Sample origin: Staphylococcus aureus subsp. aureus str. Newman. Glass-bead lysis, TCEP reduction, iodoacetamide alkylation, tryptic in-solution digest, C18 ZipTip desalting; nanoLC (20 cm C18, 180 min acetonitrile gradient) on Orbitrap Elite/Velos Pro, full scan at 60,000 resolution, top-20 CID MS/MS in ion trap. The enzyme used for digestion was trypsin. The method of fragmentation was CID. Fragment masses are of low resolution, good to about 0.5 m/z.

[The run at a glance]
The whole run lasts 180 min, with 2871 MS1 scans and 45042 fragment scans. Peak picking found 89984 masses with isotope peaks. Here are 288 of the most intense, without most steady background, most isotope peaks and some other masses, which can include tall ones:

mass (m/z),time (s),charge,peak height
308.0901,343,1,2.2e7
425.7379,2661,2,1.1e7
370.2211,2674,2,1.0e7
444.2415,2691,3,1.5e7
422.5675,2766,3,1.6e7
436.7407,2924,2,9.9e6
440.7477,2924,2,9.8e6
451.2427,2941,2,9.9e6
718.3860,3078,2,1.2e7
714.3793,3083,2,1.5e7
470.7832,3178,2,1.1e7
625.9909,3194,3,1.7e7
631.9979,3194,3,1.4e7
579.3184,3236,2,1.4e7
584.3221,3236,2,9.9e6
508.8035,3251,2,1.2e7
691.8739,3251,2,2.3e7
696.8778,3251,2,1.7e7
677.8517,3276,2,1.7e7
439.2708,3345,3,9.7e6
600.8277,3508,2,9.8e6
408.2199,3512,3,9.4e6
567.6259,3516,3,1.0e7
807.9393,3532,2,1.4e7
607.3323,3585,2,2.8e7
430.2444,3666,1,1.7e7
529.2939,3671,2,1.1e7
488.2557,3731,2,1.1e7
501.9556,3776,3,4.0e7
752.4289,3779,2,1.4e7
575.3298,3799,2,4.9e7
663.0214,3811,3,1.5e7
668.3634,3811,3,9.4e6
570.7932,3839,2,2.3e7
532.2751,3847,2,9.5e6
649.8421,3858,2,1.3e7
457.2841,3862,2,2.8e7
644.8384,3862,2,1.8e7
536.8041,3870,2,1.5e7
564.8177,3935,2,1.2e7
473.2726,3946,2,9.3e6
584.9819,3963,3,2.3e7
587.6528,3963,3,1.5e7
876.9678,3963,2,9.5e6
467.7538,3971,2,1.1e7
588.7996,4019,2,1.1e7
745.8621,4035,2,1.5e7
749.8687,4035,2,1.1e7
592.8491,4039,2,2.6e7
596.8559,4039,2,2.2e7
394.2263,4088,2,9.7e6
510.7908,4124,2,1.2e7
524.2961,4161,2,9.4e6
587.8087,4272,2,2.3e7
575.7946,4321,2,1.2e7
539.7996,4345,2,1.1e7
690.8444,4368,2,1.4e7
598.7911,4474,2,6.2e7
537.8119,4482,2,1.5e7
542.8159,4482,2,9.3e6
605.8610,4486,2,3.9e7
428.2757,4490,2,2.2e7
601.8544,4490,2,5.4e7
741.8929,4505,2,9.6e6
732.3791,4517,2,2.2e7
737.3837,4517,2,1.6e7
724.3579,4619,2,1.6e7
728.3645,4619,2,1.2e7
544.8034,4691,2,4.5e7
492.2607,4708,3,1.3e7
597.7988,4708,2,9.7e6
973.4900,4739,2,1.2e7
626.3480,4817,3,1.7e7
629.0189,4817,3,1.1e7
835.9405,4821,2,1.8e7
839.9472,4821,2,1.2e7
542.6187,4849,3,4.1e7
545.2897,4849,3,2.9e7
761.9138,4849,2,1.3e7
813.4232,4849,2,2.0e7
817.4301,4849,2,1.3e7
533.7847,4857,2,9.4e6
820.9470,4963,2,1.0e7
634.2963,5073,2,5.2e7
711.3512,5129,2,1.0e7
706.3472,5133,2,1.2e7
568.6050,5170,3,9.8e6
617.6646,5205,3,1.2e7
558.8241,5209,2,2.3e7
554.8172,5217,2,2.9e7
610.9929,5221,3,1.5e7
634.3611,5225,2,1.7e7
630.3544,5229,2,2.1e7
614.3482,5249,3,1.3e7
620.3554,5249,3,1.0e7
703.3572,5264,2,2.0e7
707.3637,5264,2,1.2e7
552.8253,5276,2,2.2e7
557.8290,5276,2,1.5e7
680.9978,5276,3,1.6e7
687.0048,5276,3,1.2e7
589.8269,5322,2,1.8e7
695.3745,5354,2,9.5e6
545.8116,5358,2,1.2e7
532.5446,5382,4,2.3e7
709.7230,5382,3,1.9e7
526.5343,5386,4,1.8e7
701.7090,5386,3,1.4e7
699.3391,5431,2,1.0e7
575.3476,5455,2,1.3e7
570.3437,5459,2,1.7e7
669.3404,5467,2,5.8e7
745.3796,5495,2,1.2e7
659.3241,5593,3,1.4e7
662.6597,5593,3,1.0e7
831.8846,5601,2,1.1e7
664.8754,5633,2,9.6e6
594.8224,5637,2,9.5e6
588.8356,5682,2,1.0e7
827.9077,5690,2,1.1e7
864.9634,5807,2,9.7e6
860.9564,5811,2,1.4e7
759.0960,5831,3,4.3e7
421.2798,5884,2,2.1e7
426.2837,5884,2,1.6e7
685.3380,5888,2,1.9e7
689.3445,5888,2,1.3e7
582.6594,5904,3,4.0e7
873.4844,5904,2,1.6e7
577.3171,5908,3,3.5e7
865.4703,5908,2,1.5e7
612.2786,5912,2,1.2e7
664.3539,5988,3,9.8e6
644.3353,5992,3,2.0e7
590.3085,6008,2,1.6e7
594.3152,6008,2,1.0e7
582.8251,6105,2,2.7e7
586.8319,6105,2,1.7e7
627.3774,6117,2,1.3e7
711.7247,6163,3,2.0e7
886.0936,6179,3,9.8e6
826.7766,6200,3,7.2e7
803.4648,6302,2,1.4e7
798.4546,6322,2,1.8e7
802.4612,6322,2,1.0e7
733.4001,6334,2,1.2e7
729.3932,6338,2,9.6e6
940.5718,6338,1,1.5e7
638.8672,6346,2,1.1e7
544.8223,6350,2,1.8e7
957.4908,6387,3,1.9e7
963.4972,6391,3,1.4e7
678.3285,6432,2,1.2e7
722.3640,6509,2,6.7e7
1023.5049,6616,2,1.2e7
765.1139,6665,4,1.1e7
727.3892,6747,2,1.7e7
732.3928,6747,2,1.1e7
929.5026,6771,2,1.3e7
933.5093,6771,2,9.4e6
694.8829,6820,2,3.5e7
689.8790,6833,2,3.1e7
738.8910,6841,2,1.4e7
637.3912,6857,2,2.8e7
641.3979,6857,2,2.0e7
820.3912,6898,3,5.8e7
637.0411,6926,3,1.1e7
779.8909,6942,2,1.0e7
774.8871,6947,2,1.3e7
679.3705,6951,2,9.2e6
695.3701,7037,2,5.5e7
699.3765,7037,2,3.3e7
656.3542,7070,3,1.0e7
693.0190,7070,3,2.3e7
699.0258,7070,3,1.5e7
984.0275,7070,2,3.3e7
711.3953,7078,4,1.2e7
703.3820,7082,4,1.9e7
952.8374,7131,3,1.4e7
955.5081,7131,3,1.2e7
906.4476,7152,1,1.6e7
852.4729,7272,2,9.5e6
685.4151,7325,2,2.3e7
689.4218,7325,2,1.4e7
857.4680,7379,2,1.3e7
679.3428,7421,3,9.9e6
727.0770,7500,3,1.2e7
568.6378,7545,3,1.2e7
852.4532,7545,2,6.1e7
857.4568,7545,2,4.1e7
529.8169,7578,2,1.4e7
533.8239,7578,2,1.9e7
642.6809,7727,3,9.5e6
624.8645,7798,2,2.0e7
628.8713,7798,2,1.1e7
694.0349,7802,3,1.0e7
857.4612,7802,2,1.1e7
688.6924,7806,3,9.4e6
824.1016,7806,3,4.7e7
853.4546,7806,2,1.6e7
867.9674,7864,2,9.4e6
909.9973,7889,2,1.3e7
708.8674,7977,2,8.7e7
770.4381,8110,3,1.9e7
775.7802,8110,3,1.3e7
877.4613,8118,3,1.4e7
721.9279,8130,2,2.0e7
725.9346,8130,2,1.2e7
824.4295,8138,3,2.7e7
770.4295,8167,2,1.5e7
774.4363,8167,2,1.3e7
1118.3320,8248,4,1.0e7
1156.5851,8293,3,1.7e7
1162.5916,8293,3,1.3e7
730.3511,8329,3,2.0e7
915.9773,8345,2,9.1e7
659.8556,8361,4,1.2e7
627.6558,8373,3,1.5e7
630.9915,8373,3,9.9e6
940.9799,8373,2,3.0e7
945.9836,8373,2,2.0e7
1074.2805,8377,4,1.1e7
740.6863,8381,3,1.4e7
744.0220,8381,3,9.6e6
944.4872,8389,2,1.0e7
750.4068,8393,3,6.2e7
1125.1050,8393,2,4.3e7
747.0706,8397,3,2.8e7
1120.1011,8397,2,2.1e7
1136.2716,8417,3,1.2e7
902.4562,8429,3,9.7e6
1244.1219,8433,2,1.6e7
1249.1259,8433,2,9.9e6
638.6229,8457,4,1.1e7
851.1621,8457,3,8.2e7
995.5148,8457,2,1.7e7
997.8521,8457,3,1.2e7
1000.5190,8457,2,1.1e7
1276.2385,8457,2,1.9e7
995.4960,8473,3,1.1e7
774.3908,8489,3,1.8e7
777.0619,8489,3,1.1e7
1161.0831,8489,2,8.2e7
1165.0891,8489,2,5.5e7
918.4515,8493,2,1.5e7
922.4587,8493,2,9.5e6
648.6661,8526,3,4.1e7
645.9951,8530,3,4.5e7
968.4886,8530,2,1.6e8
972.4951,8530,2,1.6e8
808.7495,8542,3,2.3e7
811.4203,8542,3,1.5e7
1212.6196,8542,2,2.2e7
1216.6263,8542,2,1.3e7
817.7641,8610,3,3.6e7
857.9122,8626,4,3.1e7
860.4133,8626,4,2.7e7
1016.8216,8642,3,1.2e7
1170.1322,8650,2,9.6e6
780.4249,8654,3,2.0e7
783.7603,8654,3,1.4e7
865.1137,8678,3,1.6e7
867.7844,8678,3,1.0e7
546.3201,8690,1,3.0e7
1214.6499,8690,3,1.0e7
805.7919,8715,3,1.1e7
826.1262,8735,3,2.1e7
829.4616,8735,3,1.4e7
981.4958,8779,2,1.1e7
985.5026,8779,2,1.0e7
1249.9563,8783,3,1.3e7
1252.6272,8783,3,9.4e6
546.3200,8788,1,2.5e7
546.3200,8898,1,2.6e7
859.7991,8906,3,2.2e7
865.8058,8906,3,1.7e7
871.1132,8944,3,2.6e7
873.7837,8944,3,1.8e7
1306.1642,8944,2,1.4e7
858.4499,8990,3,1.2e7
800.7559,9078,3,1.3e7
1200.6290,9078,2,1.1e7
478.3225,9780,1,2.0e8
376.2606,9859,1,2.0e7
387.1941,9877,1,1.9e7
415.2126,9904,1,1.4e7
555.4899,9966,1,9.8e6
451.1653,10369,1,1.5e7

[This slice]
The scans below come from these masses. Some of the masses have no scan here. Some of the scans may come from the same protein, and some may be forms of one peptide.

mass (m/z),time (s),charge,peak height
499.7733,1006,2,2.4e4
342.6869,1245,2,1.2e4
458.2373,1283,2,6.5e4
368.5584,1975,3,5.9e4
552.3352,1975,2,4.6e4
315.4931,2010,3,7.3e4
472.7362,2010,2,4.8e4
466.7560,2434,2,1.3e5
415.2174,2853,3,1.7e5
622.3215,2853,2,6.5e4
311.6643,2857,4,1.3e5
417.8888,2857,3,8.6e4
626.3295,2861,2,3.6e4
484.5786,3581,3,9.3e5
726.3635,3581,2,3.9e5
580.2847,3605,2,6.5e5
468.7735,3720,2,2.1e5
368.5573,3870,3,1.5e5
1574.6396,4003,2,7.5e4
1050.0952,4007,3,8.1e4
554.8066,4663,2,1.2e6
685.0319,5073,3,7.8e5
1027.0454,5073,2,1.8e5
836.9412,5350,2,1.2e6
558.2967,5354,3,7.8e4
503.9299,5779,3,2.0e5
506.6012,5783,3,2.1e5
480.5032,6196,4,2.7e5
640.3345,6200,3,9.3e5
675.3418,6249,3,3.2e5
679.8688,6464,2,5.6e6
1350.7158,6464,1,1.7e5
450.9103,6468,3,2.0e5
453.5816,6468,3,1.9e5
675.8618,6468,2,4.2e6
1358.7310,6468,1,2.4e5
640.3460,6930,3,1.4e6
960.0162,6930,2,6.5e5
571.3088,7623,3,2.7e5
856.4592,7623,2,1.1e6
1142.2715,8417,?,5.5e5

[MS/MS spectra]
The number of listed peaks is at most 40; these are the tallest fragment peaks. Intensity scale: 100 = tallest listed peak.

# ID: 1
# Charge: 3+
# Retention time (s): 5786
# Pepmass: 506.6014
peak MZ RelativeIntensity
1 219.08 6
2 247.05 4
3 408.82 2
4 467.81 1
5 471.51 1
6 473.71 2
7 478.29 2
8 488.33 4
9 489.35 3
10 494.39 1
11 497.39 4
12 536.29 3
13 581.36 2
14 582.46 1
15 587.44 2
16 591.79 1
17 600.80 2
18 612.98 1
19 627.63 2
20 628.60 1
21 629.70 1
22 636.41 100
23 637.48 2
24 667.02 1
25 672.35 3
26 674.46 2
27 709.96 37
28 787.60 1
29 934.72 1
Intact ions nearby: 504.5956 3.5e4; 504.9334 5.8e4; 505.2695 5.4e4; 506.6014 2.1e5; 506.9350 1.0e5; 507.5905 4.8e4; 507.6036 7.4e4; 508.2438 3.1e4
Candidate peptides:
- VFAEHFLNLYEK(+8.01): 0.99
Protein: Nucleotide pyrophosphohydrolase (NWMN_0468, A0A0H3KEJ2)
Marked peaks: 219.08 -> a2; 247.05 -> b2; 600.80 -> y9 2+; 636.41 -> y10 2+; 674.46 -> y5; 709.96 -> y11 2+

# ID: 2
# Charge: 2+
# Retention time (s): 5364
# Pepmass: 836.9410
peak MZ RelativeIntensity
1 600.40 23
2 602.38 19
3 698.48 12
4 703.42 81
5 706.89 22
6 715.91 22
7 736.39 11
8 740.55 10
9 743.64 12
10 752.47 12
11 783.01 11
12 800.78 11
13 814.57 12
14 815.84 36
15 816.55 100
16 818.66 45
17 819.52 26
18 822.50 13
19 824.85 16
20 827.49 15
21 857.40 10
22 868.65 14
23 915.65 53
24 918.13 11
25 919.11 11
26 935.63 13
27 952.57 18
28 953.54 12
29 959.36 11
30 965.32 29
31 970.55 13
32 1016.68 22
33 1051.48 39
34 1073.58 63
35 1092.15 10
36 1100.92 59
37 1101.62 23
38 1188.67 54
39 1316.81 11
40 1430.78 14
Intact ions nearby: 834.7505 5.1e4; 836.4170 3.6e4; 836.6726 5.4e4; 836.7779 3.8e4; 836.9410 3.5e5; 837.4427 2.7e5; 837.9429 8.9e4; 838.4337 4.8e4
Candidate peptides:
- LENQDGTVITNDILK: 0.99
Protein: thioredoxin-dependent peroxiredoxin (NWMN_1755, A0A0H3K9A6)
Marked peaks: 600.40 -> b5; 602.38 -> y5; 703.42 -> y6; 715.91 -> y13 2+; 816.55 -> y7; 857.40 -> b8; 915.65 -> y8; 952.57 -> b9-H2O; 970.55 -> b9; 1016.68 -> y9; 1073.58 -> y10; 1188.67 -> y11; 1316.81 -> y12; 1430.78 -> y13

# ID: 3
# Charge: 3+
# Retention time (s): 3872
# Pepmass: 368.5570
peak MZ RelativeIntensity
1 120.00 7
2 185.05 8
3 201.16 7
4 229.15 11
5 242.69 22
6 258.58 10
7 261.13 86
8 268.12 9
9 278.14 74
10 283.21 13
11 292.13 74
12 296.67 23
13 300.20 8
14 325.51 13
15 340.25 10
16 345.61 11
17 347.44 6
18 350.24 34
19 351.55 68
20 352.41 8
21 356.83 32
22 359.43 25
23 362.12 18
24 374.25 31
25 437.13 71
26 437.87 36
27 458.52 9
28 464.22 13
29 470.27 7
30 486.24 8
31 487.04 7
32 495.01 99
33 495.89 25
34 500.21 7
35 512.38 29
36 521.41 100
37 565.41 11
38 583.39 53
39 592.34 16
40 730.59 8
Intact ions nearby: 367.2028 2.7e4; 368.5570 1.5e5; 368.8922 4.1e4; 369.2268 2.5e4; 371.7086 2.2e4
Candidate peptides:
- IRELAFLNK: 0.99
Protein: DNA gyrase subunit B (gyrB, P0A0K8)
Marked peaks: 120.00 -> imm F; 261.13 -> y2; 283.21 -> b5-H2O 2+; 292.13 -> b5 2+; 296.67 -> y5 2+; 356.83 -> b6-H2O 2+; 374.25 -> y3; 470.27 -> b8-H2O 2+; 512.38 -> b4; 521.41 -> y4; 565.41 -> b5-H2O; 583.39 -> b5; 592.34 -> y5; 730.59 -> b6

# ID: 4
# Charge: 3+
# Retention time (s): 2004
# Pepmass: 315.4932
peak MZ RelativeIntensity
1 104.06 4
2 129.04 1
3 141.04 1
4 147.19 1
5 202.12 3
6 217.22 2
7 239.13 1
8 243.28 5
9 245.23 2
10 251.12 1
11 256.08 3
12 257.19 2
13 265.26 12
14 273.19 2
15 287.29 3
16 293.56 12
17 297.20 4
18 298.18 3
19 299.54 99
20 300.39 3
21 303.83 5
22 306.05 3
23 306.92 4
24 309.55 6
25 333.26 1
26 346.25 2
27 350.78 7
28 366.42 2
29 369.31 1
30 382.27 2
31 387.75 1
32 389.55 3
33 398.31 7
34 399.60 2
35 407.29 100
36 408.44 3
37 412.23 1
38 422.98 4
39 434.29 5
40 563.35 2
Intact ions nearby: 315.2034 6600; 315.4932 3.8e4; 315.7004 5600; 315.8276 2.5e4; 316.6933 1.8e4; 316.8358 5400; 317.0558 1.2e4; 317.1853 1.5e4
Candidate peptides:
- MLHETWK: 0.99
Protein: Uncharacterized protein (NWMN_1323, A0A0H3K8I5)
Marked peaks: 245.23 -> b2; 306.92 -> b5 2+; 350.78 -> y5 2+; 382.27 -> b3; 407.29 -> y6 2+; 434.29 -> y3; 563.35 -> y4

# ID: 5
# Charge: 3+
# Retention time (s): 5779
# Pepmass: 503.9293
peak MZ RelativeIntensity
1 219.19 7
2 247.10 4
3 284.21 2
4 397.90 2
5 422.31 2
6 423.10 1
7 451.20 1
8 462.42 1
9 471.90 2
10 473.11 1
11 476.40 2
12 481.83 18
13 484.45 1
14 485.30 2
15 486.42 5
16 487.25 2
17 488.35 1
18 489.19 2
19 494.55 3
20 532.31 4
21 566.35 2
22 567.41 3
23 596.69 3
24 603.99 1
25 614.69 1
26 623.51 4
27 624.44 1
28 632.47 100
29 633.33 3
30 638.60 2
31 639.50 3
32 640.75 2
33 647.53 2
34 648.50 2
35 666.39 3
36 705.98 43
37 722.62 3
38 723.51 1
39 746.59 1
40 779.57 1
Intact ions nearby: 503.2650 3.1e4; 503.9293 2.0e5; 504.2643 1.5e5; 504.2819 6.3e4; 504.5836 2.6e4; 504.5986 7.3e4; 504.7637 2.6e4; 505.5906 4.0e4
Against scan 1, the neutral mass is about 8.02 Da lighter. Recurring here: that scan's b2. Moved by the same mass, divided by the ion's charge: that scan's y5 to 666.39, y9 2+ to 596.69, y10 2+ to 632.47, y11 2+ to 705.98.
Candidate peptides:
- VFAEHFLNLYEK: 0.99
Protein: Nucleotide pyrophosphohydrolase (NWMN_0468, A0A0H3KEJ2)
Marked peaks: 219.19 -> a2; 247.10 -> b2; 532.31 -> y8 2+; 566.35 -> b5-H2O; 596.69 -> y9 2+; 632.47 -> y10 2+; 666.39 -> y5; 705.98 -> y11 2+

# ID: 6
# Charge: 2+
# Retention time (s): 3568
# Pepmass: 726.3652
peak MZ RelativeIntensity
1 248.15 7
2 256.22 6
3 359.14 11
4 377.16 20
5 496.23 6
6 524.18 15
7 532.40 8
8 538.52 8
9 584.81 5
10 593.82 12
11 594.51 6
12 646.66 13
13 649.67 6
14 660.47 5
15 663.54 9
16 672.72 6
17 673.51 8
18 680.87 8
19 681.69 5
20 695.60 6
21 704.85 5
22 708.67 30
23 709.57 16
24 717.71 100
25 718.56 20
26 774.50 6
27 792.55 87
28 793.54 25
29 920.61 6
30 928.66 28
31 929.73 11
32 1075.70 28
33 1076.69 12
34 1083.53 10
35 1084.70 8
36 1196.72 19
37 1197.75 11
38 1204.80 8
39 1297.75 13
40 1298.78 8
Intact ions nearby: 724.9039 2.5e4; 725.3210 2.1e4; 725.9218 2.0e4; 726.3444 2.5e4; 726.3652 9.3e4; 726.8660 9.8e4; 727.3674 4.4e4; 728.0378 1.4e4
Candidate peptides:
- C(+57.02)SEFK(+8.01)PYYLTK(+8.01): 0.99
Protein: HTH-type transcriptional regulator SarR (sarR, Q7A2M3)
Marked peaks: 248.15 -> b2; 256.22 -> y2; 359.14 -> b3-H2O; 377.16 -> b3; 496.23 -> a4; 524.18 -> b4; 532.40 -> y4; 538.52 -> y8 2+; 646.66 -> y10 2+; 660.47 -> b5; 695.60 -> y5; 717.71 -> precursor-H2O 2+; 774.50 -> y6-H2O; 792.55 -> y6; 793.54 -> y6 isotope; 920.61 -> b7; 928.66 -> y7; 929.73 -> y7 isotope; 1075.70 -> y8; 1076.69 -> y8 isotope; 1083.53 -> b8; 1084.70 -> b8 isotope; 1196.72 -> b9; 1197.75 -> b9 isotope; 1204.80 -> y9; 1297.75 -> b10; 1298.78 -> b10 isotope

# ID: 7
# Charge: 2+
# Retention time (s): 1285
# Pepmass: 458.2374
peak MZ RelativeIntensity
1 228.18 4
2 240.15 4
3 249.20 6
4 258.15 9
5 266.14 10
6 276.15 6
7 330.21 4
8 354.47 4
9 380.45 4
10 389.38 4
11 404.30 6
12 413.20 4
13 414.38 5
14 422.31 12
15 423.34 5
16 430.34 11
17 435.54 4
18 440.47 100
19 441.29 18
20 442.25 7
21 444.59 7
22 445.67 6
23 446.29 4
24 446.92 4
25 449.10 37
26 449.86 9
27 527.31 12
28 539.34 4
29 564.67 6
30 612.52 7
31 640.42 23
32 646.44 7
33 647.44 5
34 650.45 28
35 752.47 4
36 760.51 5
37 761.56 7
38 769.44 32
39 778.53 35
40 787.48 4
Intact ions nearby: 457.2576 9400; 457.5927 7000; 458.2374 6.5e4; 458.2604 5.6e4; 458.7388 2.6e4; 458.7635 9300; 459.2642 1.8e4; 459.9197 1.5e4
Candidate peptides:
- HQNFIEK: 0.99
Protein: thioredoxin-dependent peroxiredoxin (NWMN_1755, A0A0H3K9A6)
Marked peaks: 249.20 -> b2-NH3; 258.15 -> y2-H2O; 266.14 -> b2; 276.15 -> y2; 389.38 -> y3; 449.10 -> precursor-H2O 2+; 527.31 -> b4; 640.42 -> b5; 650.45 -> y5; 752.47 -> b6-NH3; 760.51 -> y6-H2O; 769.44 -> b6; 778.53 -> y6

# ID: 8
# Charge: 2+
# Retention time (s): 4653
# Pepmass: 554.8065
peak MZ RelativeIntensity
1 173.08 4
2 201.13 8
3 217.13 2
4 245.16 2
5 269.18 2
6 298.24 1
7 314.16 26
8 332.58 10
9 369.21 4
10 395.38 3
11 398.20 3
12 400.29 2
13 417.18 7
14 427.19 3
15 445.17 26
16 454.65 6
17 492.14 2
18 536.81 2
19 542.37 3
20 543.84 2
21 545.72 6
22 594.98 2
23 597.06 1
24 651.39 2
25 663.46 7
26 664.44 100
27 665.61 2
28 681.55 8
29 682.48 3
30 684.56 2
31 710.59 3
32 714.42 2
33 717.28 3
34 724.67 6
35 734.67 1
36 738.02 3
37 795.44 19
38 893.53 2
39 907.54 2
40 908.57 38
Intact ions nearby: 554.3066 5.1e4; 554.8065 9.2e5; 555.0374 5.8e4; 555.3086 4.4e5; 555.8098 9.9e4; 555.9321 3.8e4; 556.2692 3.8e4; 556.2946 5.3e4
Candidate peptides:
- TVLMPGDPLR(+10.01): 0.99
Protein: Purine nucleoside phosphorylase DeoD-type (deoD, A0A0H3K9T7)
Marked peaks: 173.08 -> a2; 201.13 -> b2; 298.24 -> y2; 314.16 -> b3; 332.58 -> y6 2+; 395.38 -> y3; 398.20 -> y7 2+; 427.19 -> b4-H2O; 445.17 -> b4; 542.37 -> b5; 664.44 -> y6; 665.61 -> y6 isotope; 714.42 -> b7; 795.44 -> y7; 907.54 -> b9-NH3; 908.57 -> y8

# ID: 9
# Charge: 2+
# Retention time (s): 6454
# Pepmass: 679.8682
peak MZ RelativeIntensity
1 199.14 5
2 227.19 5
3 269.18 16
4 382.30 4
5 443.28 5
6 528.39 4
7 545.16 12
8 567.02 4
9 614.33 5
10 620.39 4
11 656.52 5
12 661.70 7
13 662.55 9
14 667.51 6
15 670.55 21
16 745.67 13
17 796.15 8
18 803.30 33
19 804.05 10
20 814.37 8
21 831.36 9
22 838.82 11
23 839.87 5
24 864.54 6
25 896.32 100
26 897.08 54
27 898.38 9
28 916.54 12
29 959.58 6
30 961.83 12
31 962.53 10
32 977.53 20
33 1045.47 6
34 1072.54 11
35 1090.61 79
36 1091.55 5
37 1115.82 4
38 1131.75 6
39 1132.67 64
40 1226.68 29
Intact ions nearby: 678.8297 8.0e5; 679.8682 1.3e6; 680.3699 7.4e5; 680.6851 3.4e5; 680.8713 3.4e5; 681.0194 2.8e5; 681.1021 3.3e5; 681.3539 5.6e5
Candidate peptides:
- LISELEEYIK(+8.01)N: 0.99
Protein: HTH-type transcriptional regulator SarR (sarR, Q7A2M3)
Marked peaks: 199.14 -> a2; 227.19 -> b2; 269.18 -> y2; 382.30 -> y3; 443.28 -> b4; 545.16 -> y4; 567.02 -> y9 2+; 656.52 -> y5-H2O; 667.51 -> b6-H2O; 670.55 -> precursor-H2O 2+; 803.30 -> y6; 814.37 -> b7; 898.38 -> y7-H2O; 916.54 -> y7; 959.58 -> b8-H2O; 977.53 -> b8; 1045.47 -> y8; 1072.54 -> b9-H2O; 1090.61 -> b9; 1091.55 -> b9 isotope; 1132.67 -> y9; 1226.68 -> b10

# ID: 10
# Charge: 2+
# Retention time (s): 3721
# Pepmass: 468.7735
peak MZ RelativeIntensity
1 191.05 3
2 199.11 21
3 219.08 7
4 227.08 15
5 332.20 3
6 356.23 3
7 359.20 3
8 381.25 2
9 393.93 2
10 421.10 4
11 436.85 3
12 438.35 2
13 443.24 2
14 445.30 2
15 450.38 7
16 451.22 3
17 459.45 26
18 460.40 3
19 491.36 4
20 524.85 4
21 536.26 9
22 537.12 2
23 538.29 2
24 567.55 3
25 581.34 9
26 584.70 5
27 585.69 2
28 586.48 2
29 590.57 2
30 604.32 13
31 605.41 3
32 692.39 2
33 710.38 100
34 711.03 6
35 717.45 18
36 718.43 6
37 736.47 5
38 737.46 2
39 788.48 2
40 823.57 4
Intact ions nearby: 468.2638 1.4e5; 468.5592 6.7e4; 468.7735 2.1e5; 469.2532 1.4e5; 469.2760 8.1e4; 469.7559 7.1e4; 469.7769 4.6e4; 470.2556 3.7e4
Candidate peptides:
- LIESLAYK: 0.99
Protein: RNA polymerase sigma factor (sigB, A0A0H3K9K0)
Marked peaks: 199.11 -> a2; 227.08 -> b2; 356.23 -> b3; 381.25 -> y3; 443.24 -> b4; 459.45 -> precursor-H2O 2+; 581.34 -> y5; 692.39 -> y6-H2O; 710.38 -> y6; 823.57 -> y7

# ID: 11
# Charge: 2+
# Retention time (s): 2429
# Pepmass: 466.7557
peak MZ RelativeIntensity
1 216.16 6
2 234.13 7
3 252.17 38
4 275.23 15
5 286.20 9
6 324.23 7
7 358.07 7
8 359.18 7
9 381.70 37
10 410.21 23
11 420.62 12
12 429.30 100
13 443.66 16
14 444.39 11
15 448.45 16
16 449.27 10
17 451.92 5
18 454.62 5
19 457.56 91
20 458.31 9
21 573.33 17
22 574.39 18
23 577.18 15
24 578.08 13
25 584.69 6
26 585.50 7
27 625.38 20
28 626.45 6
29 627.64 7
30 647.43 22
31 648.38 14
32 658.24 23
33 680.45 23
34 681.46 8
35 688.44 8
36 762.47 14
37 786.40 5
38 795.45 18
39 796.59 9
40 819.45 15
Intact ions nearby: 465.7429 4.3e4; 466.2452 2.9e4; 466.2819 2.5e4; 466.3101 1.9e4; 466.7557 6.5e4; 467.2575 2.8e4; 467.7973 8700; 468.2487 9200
Candidate peptides:
- DENVLSKK: 0.40
- K(+8.01)LQEAAHQ: 0.25
- something else: 0.35
The fragments do not clearly separate these candidates.
Marked peaks (best match): 275.23 -> y2; 457.56 -> precursor-H2O 2+; 574.39 -> y5; 658.24 -> b6; 688.44 -> y6; 786.40 -> b7

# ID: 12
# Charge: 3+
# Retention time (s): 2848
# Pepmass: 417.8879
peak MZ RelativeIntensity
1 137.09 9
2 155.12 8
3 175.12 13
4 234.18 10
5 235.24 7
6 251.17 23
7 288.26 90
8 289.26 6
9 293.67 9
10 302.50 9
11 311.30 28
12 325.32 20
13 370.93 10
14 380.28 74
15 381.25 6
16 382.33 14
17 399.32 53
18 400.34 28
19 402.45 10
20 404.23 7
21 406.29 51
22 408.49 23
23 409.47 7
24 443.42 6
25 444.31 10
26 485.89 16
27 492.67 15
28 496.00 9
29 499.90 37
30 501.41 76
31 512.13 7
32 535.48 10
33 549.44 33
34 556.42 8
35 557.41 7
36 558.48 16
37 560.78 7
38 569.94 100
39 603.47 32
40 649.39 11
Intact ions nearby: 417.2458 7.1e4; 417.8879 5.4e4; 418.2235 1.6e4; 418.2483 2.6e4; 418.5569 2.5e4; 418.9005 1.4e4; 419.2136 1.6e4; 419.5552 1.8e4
Candidate peptides:
- LHNFHWYVK(+8.01): 0.99
Protein: Ferritin/DPS domain-containing protein (NWMN_2043, A0A0H3KI14)
Marked peaks: 137.09 -> y1-H2O; 155.12 -> y1; 251.17 -> b2; 302.50 -> y4 2+; 325.32 -> b5 2+; 370.93 -> y5 2+; 380.28 -> y8 3+; 399.32 -> y3-H2O; 444.31 -> y6 2+; 499.90 -> b7 2+; 501.41 -> y7 2+; 512.13 -> b4; 549.44 -> b8 2+; 569.94 -> y8 2+; 603.47 -> y4; 649.39 -> b5

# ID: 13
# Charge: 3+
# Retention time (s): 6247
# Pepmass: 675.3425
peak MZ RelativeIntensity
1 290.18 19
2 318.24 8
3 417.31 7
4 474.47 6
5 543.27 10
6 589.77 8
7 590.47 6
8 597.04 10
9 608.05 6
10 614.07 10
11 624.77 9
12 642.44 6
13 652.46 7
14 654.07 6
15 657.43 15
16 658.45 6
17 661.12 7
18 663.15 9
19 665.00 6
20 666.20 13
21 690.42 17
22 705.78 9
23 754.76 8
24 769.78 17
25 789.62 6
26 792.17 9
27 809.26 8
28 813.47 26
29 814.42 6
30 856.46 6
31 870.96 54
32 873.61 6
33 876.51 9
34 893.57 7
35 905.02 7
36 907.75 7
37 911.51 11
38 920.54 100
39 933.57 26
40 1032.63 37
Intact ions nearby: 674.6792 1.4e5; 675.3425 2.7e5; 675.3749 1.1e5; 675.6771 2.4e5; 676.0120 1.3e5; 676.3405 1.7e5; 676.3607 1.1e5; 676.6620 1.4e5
Candidate peptides:
- ALVDSGAVTDAYIQAMKDR: 0.90
Marked peaks: 290.18 -> y2; 543.27 -> b6; 614.07 -> y17 3+ or b7; 705.78 -> y12 2+; 769.78 -> y14 2+; 813.47 -> y15 2+; 870.96 -> y16 2+; 911.51 -> y17-H2O 2+ or b10-H2O; 920.54 -> y17 2+

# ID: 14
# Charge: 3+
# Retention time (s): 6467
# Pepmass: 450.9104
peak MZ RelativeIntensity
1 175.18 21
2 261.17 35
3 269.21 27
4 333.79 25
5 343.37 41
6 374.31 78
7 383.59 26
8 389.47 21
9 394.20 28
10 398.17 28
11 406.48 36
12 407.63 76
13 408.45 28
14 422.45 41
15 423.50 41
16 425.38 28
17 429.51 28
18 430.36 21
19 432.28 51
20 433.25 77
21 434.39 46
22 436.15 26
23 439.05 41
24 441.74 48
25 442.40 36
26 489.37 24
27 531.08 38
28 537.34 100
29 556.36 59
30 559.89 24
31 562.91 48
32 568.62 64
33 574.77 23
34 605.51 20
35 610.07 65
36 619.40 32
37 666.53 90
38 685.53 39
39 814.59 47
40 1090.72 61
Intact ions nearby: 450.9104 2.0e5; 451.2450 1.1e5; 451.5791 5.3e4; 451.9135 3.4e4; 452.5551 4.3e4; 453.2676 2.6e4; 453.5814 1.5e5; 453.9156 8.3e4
Compared with scan 9, the neutral mass is about 8.01 Da lighter. Shared peaks include scan 9's b7 and b9. Shifted by that mass, divided by the ion's charge: scan 9's y2 to 261.17, y3 to 374.31, y4 to 537.34, y9 2+ to 562.91.
Candidate peptides:
- LISELEEYIKN: 0.99
Protein: HTH-type transcriptional regulator SarR (sarR, Q7A2M3)
Marked peaks: 261.17 -> y2; 269.21 -> y4 2+; 333.79 -> y5 2+; 343.37 -> b6 2+; 374.31 -> y3; 389.47 -> y6-H2O 2+; 398.17 -> y6 2+; 407.63 -> b7 2+; 425.38 -> b4-H2O; 489.37 -> b8 2+; 537.34 -> y4; 556.36 -> b5; 562.91 -> y9 2+; 610.07 -> b10 2+; 619.40 -> y10 2+; 666.53 -> y5; 685.53 -> b6; 814.59 -> b7; 1090.72 -> b9

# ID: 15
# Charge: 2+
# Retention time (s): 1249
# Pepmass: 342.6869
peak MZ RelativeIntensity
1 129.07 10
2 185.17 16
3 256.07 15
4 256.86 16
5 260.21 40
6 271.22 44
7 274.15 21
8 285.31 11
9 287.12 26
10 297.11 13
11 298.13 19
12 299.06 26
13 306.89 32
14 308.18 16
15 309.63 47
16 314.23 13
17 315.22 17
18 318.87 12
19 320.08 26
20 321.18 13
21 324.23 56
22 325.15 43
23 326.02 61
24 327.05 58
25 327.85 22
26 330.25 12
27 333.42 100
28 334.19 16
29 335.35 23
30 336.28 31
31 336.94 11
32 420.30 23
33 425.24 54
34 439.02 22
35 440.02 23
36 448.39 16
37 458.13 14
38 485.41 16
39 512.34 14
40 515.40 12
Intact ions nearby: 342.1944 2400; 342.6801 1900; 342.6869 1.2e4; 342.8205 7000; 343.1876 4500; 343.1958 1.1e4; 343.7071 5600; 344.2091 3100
Candidate peptides:
- ATNVGGR(+10.01): 0.95
Protein: Organic hydroperoxide resistance protein-like (SAV0828, Q99VH8)
Marked peaks: 185.17 -> y1; 256.86 -> y5 2+; 287.12 -> b3; 299.06 -> y3; 333.42 -> precursor-H2O 2+; 425.24 -> b5-H2O; 512.34 -> y5

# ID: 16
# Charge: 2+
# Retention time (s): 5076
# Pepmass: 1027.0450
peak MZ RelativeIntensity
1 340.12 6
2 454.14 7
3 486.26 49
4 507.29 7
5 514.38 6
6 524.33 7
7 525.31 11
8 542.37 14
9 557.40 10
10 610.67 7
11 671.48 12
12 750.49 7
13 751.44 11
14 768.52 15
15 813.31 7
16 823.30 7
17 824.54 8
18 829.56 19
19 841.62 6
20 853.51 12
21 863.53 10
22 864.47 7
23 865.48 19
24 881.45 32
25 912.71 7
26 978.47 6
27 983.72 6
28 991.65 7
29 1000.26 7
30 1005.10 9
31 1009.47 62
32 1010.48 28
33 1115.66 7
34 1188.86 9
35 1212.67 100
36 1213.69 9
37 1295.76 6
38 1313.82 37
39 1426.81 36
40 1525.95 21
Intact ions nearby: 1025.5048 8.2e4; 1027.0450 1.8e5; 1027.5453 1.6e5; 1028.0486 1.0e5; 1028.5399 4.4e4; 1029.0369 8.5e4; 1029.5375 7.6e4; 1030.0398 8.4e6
Candidate peptides:
- SLNNVVLTPHIGNATFEAR: 0.99
Protein: Putative 2-hydroxyacid dehydrogenase SAV2305 (SAV2305, Q99RW8)
Marked peaks: 671.48 -> b13-H2O 2+; 813.31 -> y15 2+; 824.54 -> b8-NH3; 841.62 -> b8; 865.48 -> y8; 978.47 -> y9; 983.72 -> y18 2+; 1115.66 -> y10; 1188.86 -> b11; 1212.67 -> y11; 1213.69 -> y11 isotope; 1295.76 -> y12-H2O; 1313.82 -> y12; 1426.81 -> y13; 1525.95 -> y14

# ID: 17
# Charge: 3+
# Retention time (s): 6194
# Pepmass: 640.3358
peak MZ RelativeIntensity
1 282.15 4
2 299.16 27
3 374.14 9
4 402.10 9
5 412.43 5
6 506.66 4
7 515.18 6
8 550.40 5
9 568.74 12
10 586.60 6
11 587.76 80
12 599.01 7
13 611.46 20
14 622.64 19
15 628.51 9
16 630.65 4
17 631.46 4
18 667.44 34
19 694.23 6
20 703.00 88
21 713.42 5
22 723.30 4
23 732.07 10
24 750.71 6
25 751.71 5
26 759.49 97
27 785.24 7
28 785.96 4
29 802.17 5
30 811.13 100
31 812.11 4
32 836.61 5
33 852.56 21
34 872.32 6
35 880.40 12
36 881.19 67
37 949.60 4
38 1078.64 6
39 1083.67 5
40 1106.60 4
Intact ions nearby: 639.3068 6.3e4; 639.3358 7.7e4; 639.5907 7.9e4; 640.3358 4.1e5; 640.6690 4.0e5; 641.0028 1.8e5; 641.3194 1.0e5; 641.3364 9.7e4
Candidate peptides:
- SAGWIAHILEQYK(+8.01)DNR(+10.01): 0.99
Protein: Citrate synthase (citZ, A0A0H3K8Z0)
Marked peaks: 282.15 -> y2-NH3; 299.16 -> y2; 374.14 -> a4; 402.10 -> b4; 515.18 -> b5; 550.40 -> y4; 568.74 -> y13 3+; 587.76 -> y14 3+; 599.01 -> y9 2+; 611.46 -> y15 3+; 667.44 -> y10 2+; 703.00 -> y11 2+; 713.42 -> y5; 723.30 -> b7; 759.49 -> y12 2+; 811.13 -> b14 2+; 836.61 -> b8; 852.56 -> y13 2+; 881.19 -> y14 2+; 949.60 -> b9; 1078.64 -> b10; 1083.67 -> y8

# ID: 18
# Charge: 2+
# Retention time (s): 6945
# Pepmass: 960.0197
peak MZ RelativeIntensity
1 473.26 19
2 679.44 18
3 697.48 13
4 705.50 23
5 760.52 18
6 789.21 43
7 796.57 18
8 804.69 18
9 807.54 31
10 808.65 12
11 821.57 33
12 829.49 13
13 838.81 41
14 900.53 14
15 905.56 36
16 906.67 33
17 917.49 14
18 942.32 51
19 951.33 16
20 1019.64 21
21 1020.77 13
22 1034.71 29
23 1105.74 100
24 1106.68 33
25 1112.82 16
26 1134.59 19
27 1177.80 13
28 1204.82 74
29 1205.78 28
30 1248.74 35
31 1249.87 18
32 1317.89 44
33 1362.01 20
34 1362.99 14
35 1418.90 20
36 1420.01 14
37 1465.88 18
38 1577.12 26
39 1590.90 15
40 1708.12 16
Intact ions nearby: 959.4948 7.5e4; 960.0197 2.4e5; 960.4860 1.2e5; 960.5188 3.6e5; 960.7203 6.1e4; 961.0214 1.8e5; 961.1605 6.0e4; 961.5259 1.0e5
Candidate peptides:
- SKINDINDLVNATFQVK: 0.90
Protein: HTH-type transcriptional regulator SarR (sarR, Q7A2M3)
Marked peaks: 807.54 -> y7; 808.65 -> y7 isotope; 900.53 -> b8; 951.33 -> precursor-H2O 2+; 1019.64 -> y9; 1020.77 -> y9 isotope; 1112.82 -> b10; 1134.59 -> y10; 1248.74 -> y11; 1249.87 -> y11 isotope; 1362.01 -> y12; 1362.99 -> y12 isotope; 1590.90 -> y14

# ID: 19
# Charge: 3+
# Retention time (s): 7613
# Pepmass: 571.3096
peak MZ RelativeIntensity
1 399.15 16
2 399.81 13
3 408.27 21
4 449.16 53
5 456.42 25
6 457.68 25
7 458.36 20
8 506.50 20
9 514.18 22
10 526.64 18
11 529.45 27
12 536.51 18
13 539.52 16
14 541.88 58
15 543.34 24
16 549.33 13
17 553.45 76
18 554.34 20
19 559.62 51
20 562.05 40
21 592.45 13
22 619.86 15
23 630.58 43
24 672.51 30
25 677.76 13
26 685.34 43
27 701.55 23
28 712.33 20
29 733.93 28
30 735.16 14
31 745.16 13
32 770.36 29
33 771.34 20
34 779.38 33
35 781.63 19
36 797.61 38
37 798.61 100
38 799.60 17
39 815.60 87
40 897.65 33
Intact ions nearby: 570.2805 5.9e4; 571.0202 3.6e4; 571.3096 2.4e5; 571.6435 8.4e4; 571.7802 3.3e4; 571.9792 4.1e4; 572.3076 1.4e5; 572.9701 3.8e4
Candidate peptides:
- INDINDLVNATFQVK(+8.01): 0.99
Protein: HTH-type transcriptional regulator SarR (sarR, Q7A2M3)
Marked peaks: 399.81 -> b7 2+; 408.27 -> y7 2+; 456.42 -> b4; 506.50 -> b9 2+; 529.45 -> y4; 541.88 -> b10 2+; 553.45 -> b5-NH3; 554.34 -> b5-NH3 isotope; 592.45 -> b11 2+; 630.58 -> y5; 685.34 -> y12 2+ or b6; 701.55 -> y6; 779.38 -> b14 2+; 798.61 -> b7; 799.60 -> b7 isotope; 815.60 -> y7; 897.65 -> b8

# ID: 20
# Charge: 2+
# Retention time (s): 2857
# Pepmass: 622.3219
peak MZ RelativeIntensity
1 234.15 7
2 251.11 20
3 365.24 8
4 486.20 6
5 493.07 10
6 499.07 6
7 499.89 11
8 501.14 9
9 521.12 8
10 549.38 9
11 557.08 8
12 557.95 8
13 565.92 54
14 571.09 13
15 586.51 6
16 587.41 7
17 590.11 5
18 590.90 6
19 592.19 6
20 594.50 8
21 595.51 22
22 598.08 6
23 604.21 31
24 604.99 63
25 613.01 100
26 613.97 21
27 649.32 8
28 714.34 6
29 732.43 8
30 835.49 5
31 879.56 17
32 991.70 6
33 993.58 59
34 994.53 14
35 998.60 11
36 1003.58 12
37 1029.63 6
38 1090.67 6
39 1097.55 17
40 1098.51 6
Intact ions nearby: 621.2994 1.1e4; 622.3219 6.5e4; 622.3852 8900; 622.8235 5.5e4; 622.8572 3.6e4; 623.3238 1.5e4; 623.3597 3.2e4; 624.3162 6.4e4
Compared with scan 12, the neutral mass is about 8.01 Da lighter. The peaks in common include scan 12's b2, b5, b7 2+ and b8 2+. Moved by the same mass, divided by the ion's charge: scan 12's y4 to 595.51, y8 2+ to 565.92.
Candidate peptides:
- LHNFHWYVK: 0.99
Protein: Ferritin/DPS domain-containing protein (NWMN_2043, A0A0H3KI14)
Marked peaks: 234.15 -> b2-NH3; 251.11 -> b2; 365.24 -> b3; 499.89 -> b7 2+; 549.38 -> b8 2+; 565.92 -> y8 2+; 595.51 -> y4; 613.01 -> precursor-H2O 2+; 649.32 -> b5; 714.34 -> y5-H2O; 732.43 -> y5; 835.49 -> b6; 879.56 -> y6; 993.58 -> y7; 994.53 -> y7 isotope; 998.60 -> b7; 1097.55 -> b8; 1098.51 -> b8 isotope

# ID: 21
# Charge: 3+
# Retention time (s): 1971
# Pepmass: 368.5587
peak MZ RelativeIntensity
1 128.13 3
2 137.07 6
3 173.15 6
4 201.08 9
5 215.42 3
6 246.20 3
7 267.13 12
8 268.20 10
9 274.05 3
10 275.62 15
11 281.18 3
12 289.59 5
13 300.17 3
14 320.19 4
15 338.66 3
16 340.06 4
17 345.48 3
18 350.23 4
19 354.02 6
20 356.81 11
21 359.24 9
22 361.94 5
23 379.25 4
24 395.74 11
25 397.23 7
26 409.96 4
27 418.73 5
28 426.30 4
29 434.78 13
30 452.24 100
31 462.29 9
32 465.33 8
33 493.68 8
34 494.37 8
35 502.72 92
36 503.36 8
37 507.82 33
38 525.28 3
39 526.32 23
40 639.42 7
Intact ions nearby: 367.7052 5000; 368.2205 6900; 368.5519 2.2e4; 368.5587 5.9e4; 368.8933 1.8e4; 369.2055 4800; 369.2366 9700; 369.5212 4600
Candidate peptides:
- VK(+8.01)TQIEELK(+8.01): 0.99
Protein: thioredoxin-dependent peroxiredoxin (NWMN_1755, A0A0H3K9A6)
Marked peaks: 268.20 -> y2; 379.25 -> y3-H2O; 397.23 -> y3; 418.73 -> b7 2+; 434.78 -> y7 2+; 465.33 -> b4; 502.72 -> y8 2+; 526.32 -> y4; 639.42 -> y5

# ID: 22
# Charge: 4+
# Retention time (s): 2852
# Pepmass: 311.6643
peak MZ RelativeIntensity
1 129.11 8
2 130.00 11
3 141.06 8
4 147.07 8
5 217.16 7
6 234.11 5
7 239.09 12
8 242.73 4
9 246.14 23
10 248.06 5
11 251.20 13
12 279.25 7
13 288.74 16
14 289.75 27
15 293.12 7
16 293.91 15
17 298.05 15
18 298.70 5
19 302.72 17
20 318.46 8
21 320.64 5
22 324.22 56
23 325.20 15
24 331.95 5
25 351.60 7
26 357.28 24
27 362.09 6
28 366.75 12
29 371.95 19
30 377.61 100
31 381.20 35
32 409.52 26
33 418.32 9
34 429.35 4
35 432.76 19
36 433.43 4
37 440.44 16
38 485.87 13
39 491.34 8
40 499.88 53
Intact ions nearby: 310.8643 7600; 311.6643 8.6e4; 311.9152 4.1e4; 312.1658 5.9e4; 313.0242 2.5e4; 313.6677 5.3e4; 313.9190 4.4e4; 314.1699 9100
Against scan 12, the neutral mass is about 8.01 Da lighter. The peaks in common include scan 12's b2 and b7 2+. Moved by the same mass, divided by the ion's charge: scan 12's y1 to 147.07, y6 2+ to 440.44, y8 3+ to 377.61.
Candidate peptides:
- LHNFHWYVK: 0.99
Protein: Ferritin/DPS domain-containing protein (NWMN_2043, A0A0H3KI14)
Marked peaks: 129.11 -> y1-H2O; 147.07 -> y1; 246.14 -> y2; 251.20 -> b2; 366.75 -> y5 2+ or b8 3+; 377.61 -> y8 3+; 409.52 -> b6-H2O 2+ or y3; 418.32 -> b6 2+; 440.44 -> y6 2+; 499.88 -> b7 2+

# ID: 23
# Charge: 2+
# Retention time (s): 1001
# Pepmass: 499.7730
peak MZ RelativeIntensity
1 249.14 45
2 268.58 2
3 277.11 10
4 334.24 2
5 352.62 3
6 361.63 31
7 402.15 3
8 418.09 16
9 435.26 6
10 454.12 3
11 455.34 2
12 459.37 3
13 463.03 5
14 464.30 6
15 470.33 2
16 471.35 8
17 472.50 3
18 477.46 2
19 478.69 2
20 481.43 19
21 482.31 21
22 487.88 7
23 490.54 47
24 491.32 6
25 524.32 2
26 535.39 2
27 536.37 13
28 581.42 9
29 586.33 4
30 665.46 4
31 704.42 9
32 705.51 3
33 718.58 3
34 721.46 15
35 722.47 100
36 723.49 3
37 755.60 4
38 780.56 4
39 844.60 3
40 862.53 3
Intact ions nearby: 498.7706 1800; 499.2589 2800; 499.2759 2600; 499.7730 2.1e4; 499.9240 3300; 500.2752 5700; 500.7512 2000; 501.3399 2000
Candidate peptides:
- YIGETNR(+10.01)K(+8.01): 0.99
Protein: Citrate synthase (citZ, A0A0H3K8Z0)
Marked peaks: 249.14 -> a2; 277.11 -> b2; 334.24 -> b3; 361.63 -> y6 2+; 418.09 -> y7 2+ or y3-NH3; 435.26 -> y3; 490.54 -> precursor-H2O 2+; 536.37 -> y4; 665.46 -> y5; 704.42 -> y6-H2O; 722.47 -> y6; 723.49 -> y6 isotope; 844.60 -> b7

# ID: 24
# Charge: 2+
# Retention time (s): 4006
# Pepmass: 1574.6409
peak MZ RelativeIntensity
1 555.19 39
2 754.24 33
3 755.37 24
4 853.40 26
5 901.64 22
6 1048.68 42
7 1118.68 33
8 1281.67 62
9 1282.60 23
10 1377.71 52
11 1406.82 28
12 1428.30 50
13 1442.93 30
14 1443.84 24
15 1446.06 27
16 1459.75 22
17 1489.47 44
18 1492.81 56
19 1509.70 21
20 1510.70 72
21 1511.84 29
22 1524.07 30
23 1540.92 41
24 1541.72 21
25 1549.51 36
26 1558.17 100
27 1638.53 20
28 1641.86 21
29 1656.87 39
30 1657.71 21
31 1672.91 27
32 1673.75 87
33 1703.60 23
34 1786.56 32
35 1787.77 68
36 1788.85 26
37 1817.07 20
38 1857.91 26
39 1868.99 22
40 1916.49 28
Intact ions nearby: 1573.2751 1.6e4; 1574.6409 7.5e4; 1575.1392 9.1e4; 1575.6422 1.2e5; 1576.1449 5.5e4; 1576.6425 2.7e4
Candidate peptides:
- YNNYSNNNQSYNYNNYNSYNTNSYR: 0.90
Protein: Staphylococcal secretory antigen ssaA2 (ssaA2, Q99RX4)
Marked peaks: 555.19 -> b4; 754.24 -> y6; 853.40 -> b7-NH3; 1118.68 -> y9; 1281.67 -> y10; 1282.60 -> y10 isotope; 1459.75 -> b12-NH3; 1509.70 -> y12; 1672.91 -> y13; 1786.56 -> y14

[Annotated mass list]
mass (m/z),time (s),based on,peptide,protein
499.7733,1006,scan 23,YIGETNR(+10.01)K(+8.01),citZ
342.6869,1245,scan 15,ATNVGGR(+10.01),SAV0828
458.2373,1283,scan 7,HQNFIEK,thioredoxin-dependent peroxiredoxin (A0A0H3K9A6)
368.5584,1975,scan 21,VK(+8.01)TQIEELK(+8.01),thioredoxin-dependent peroxiredoxin (A0A0H3K9A6)
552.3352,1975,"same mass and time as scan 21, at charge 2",VK(+8.01)TQIEELK(+8.01),thioredoxin-dependent peroxiredoxin (A0A0H3K9A6)
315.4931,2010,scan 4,MLHETWK,Uncharacterized protein (A0A0H3K8I5)
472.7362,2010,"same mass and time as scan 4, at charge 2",MLHETWK,Uncharacterized protein (A0A0H3K8I5)
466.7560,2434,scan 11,DENVLSKK (only a guess),-
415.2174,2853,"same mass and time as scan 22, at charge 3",LHNFHWYVK,Ferritin/DPS domain-containing protein (A0A0H3KI14)
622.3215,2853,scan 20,LHNFHWYVK,Ferritin/DPS domain-containing protein (A0A0H3KI14)
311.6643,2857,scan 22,LHNFHWYVK,Ferritin/DPS domain-containing protein (A0A0H3KI14)
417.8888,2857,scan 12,LHNFHWYVK(+8.01),Ferritin/DPS domain-containing protein (A0A0H3KI14)
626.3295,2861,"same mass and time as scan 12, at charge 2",LHNFHWYVK(+8.01),Ferritin/DPS domain-containing protein (A0A0H3KI14)
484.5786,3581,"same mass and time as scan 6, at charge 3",C(+57.02)SEFK(+8.01)PYYLTK(+8.01),sarR
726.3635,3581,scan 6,C(+57.02)SEFK(+8.01)PYYLTK(+8.01),sarR
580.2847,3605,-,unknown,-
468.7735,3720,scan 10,LIESLAYK,sigB
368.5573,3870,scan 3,IRELAFLNK,gyrB
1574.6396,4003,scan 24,YNNYSNNNQSYNYNNYNSYNTNSYR,ssaA2
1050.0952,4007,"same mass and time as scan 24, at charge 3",YNNYSNNNQSYNYNNYNSYNTNSYR,ssaA2
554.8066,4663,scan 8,TVLMPGDPLR(+10.01),deoD
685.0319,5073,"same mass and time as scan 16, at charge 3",SLNNVVLTPHIGNATFEAR,SAV2305
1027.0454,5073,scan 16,SLNNVVLTPHIGNATFEAR,SAV2305
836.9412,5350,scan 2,LENQDGTVITNDILK,thioredoxin-dependent peroxiredoxin (A0A0H3K9A6)
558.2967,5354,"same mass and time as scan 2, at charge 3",LENQDGTVITNDILK,thioredoxin-dependent peroxiredoxin (A0A0H3K9A6)
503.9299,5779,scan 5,VFAEHFLNLYEK,Nucleotide pyrophosphohydrolase (A0A0H3KEJ2)
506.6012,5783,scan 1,VFAEHFLNLYEK(+8.01),Nucleotide pyrophosphohydrolase (A0A0H3KEJ2)
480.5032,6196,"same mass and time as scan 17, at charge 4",SAGWIAHILEQYK(+8.01)DNR(+10.01),citZ
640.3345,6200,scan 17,SAGWIAHILEQYK(+8.01)DNR(+10.01),citZ
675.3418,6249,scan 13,ALVDSGAVTDAYIQAMKDR,-
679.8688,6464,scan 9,LISELEEYIK(+8.01)N,sarR
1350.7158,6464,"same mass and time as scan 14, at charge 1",LISELEEYIKN,sarR
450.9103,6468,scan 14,LISELEEYIKN,sarR
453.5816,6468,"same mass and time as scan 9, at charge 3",LISELEEYIK(+8.01)N,sarR
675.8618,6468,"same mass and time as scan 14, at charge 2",LISELEEYIKN,sarR
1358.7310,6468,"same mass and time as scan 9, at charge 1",LISELEEYIK(+8.01)N,sarR
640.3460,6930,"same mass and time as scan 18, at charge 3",SKINDINDLVNATFQVK,sarR
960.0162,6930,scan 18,SKINDINDLVNATFQVK,sarR
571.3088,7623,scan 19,INDINDLVNATFQVK(+8.01),sarR
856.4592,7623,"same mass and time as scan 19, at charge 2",INDINDLVNATFQVK(+8.01),sarR
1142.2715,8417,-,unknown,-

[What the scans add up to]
- Scans 2, 7 and 21: 3 peptides of thioredoxin-dependent peroxiredoxin (NWMN_1755, A0A0H3K9A6). These scans cover residues 13-27, 76-82 and 139-147 of its 151 residues.
- Scans 6, 9, 14, 18 and 19: 4 peptides of HTH-type transcriptional regulator SarR (sarR, Q7A2M3). These scans cover residues 2-18, 57-67 and 105-115 of its 115 residues.
- Scans 17 and 23: 2 peptides of Citrate synthase (citZ, A0A0H3K8Z0). These scans cover residues 335-350 and 358-365 of its 373 residues.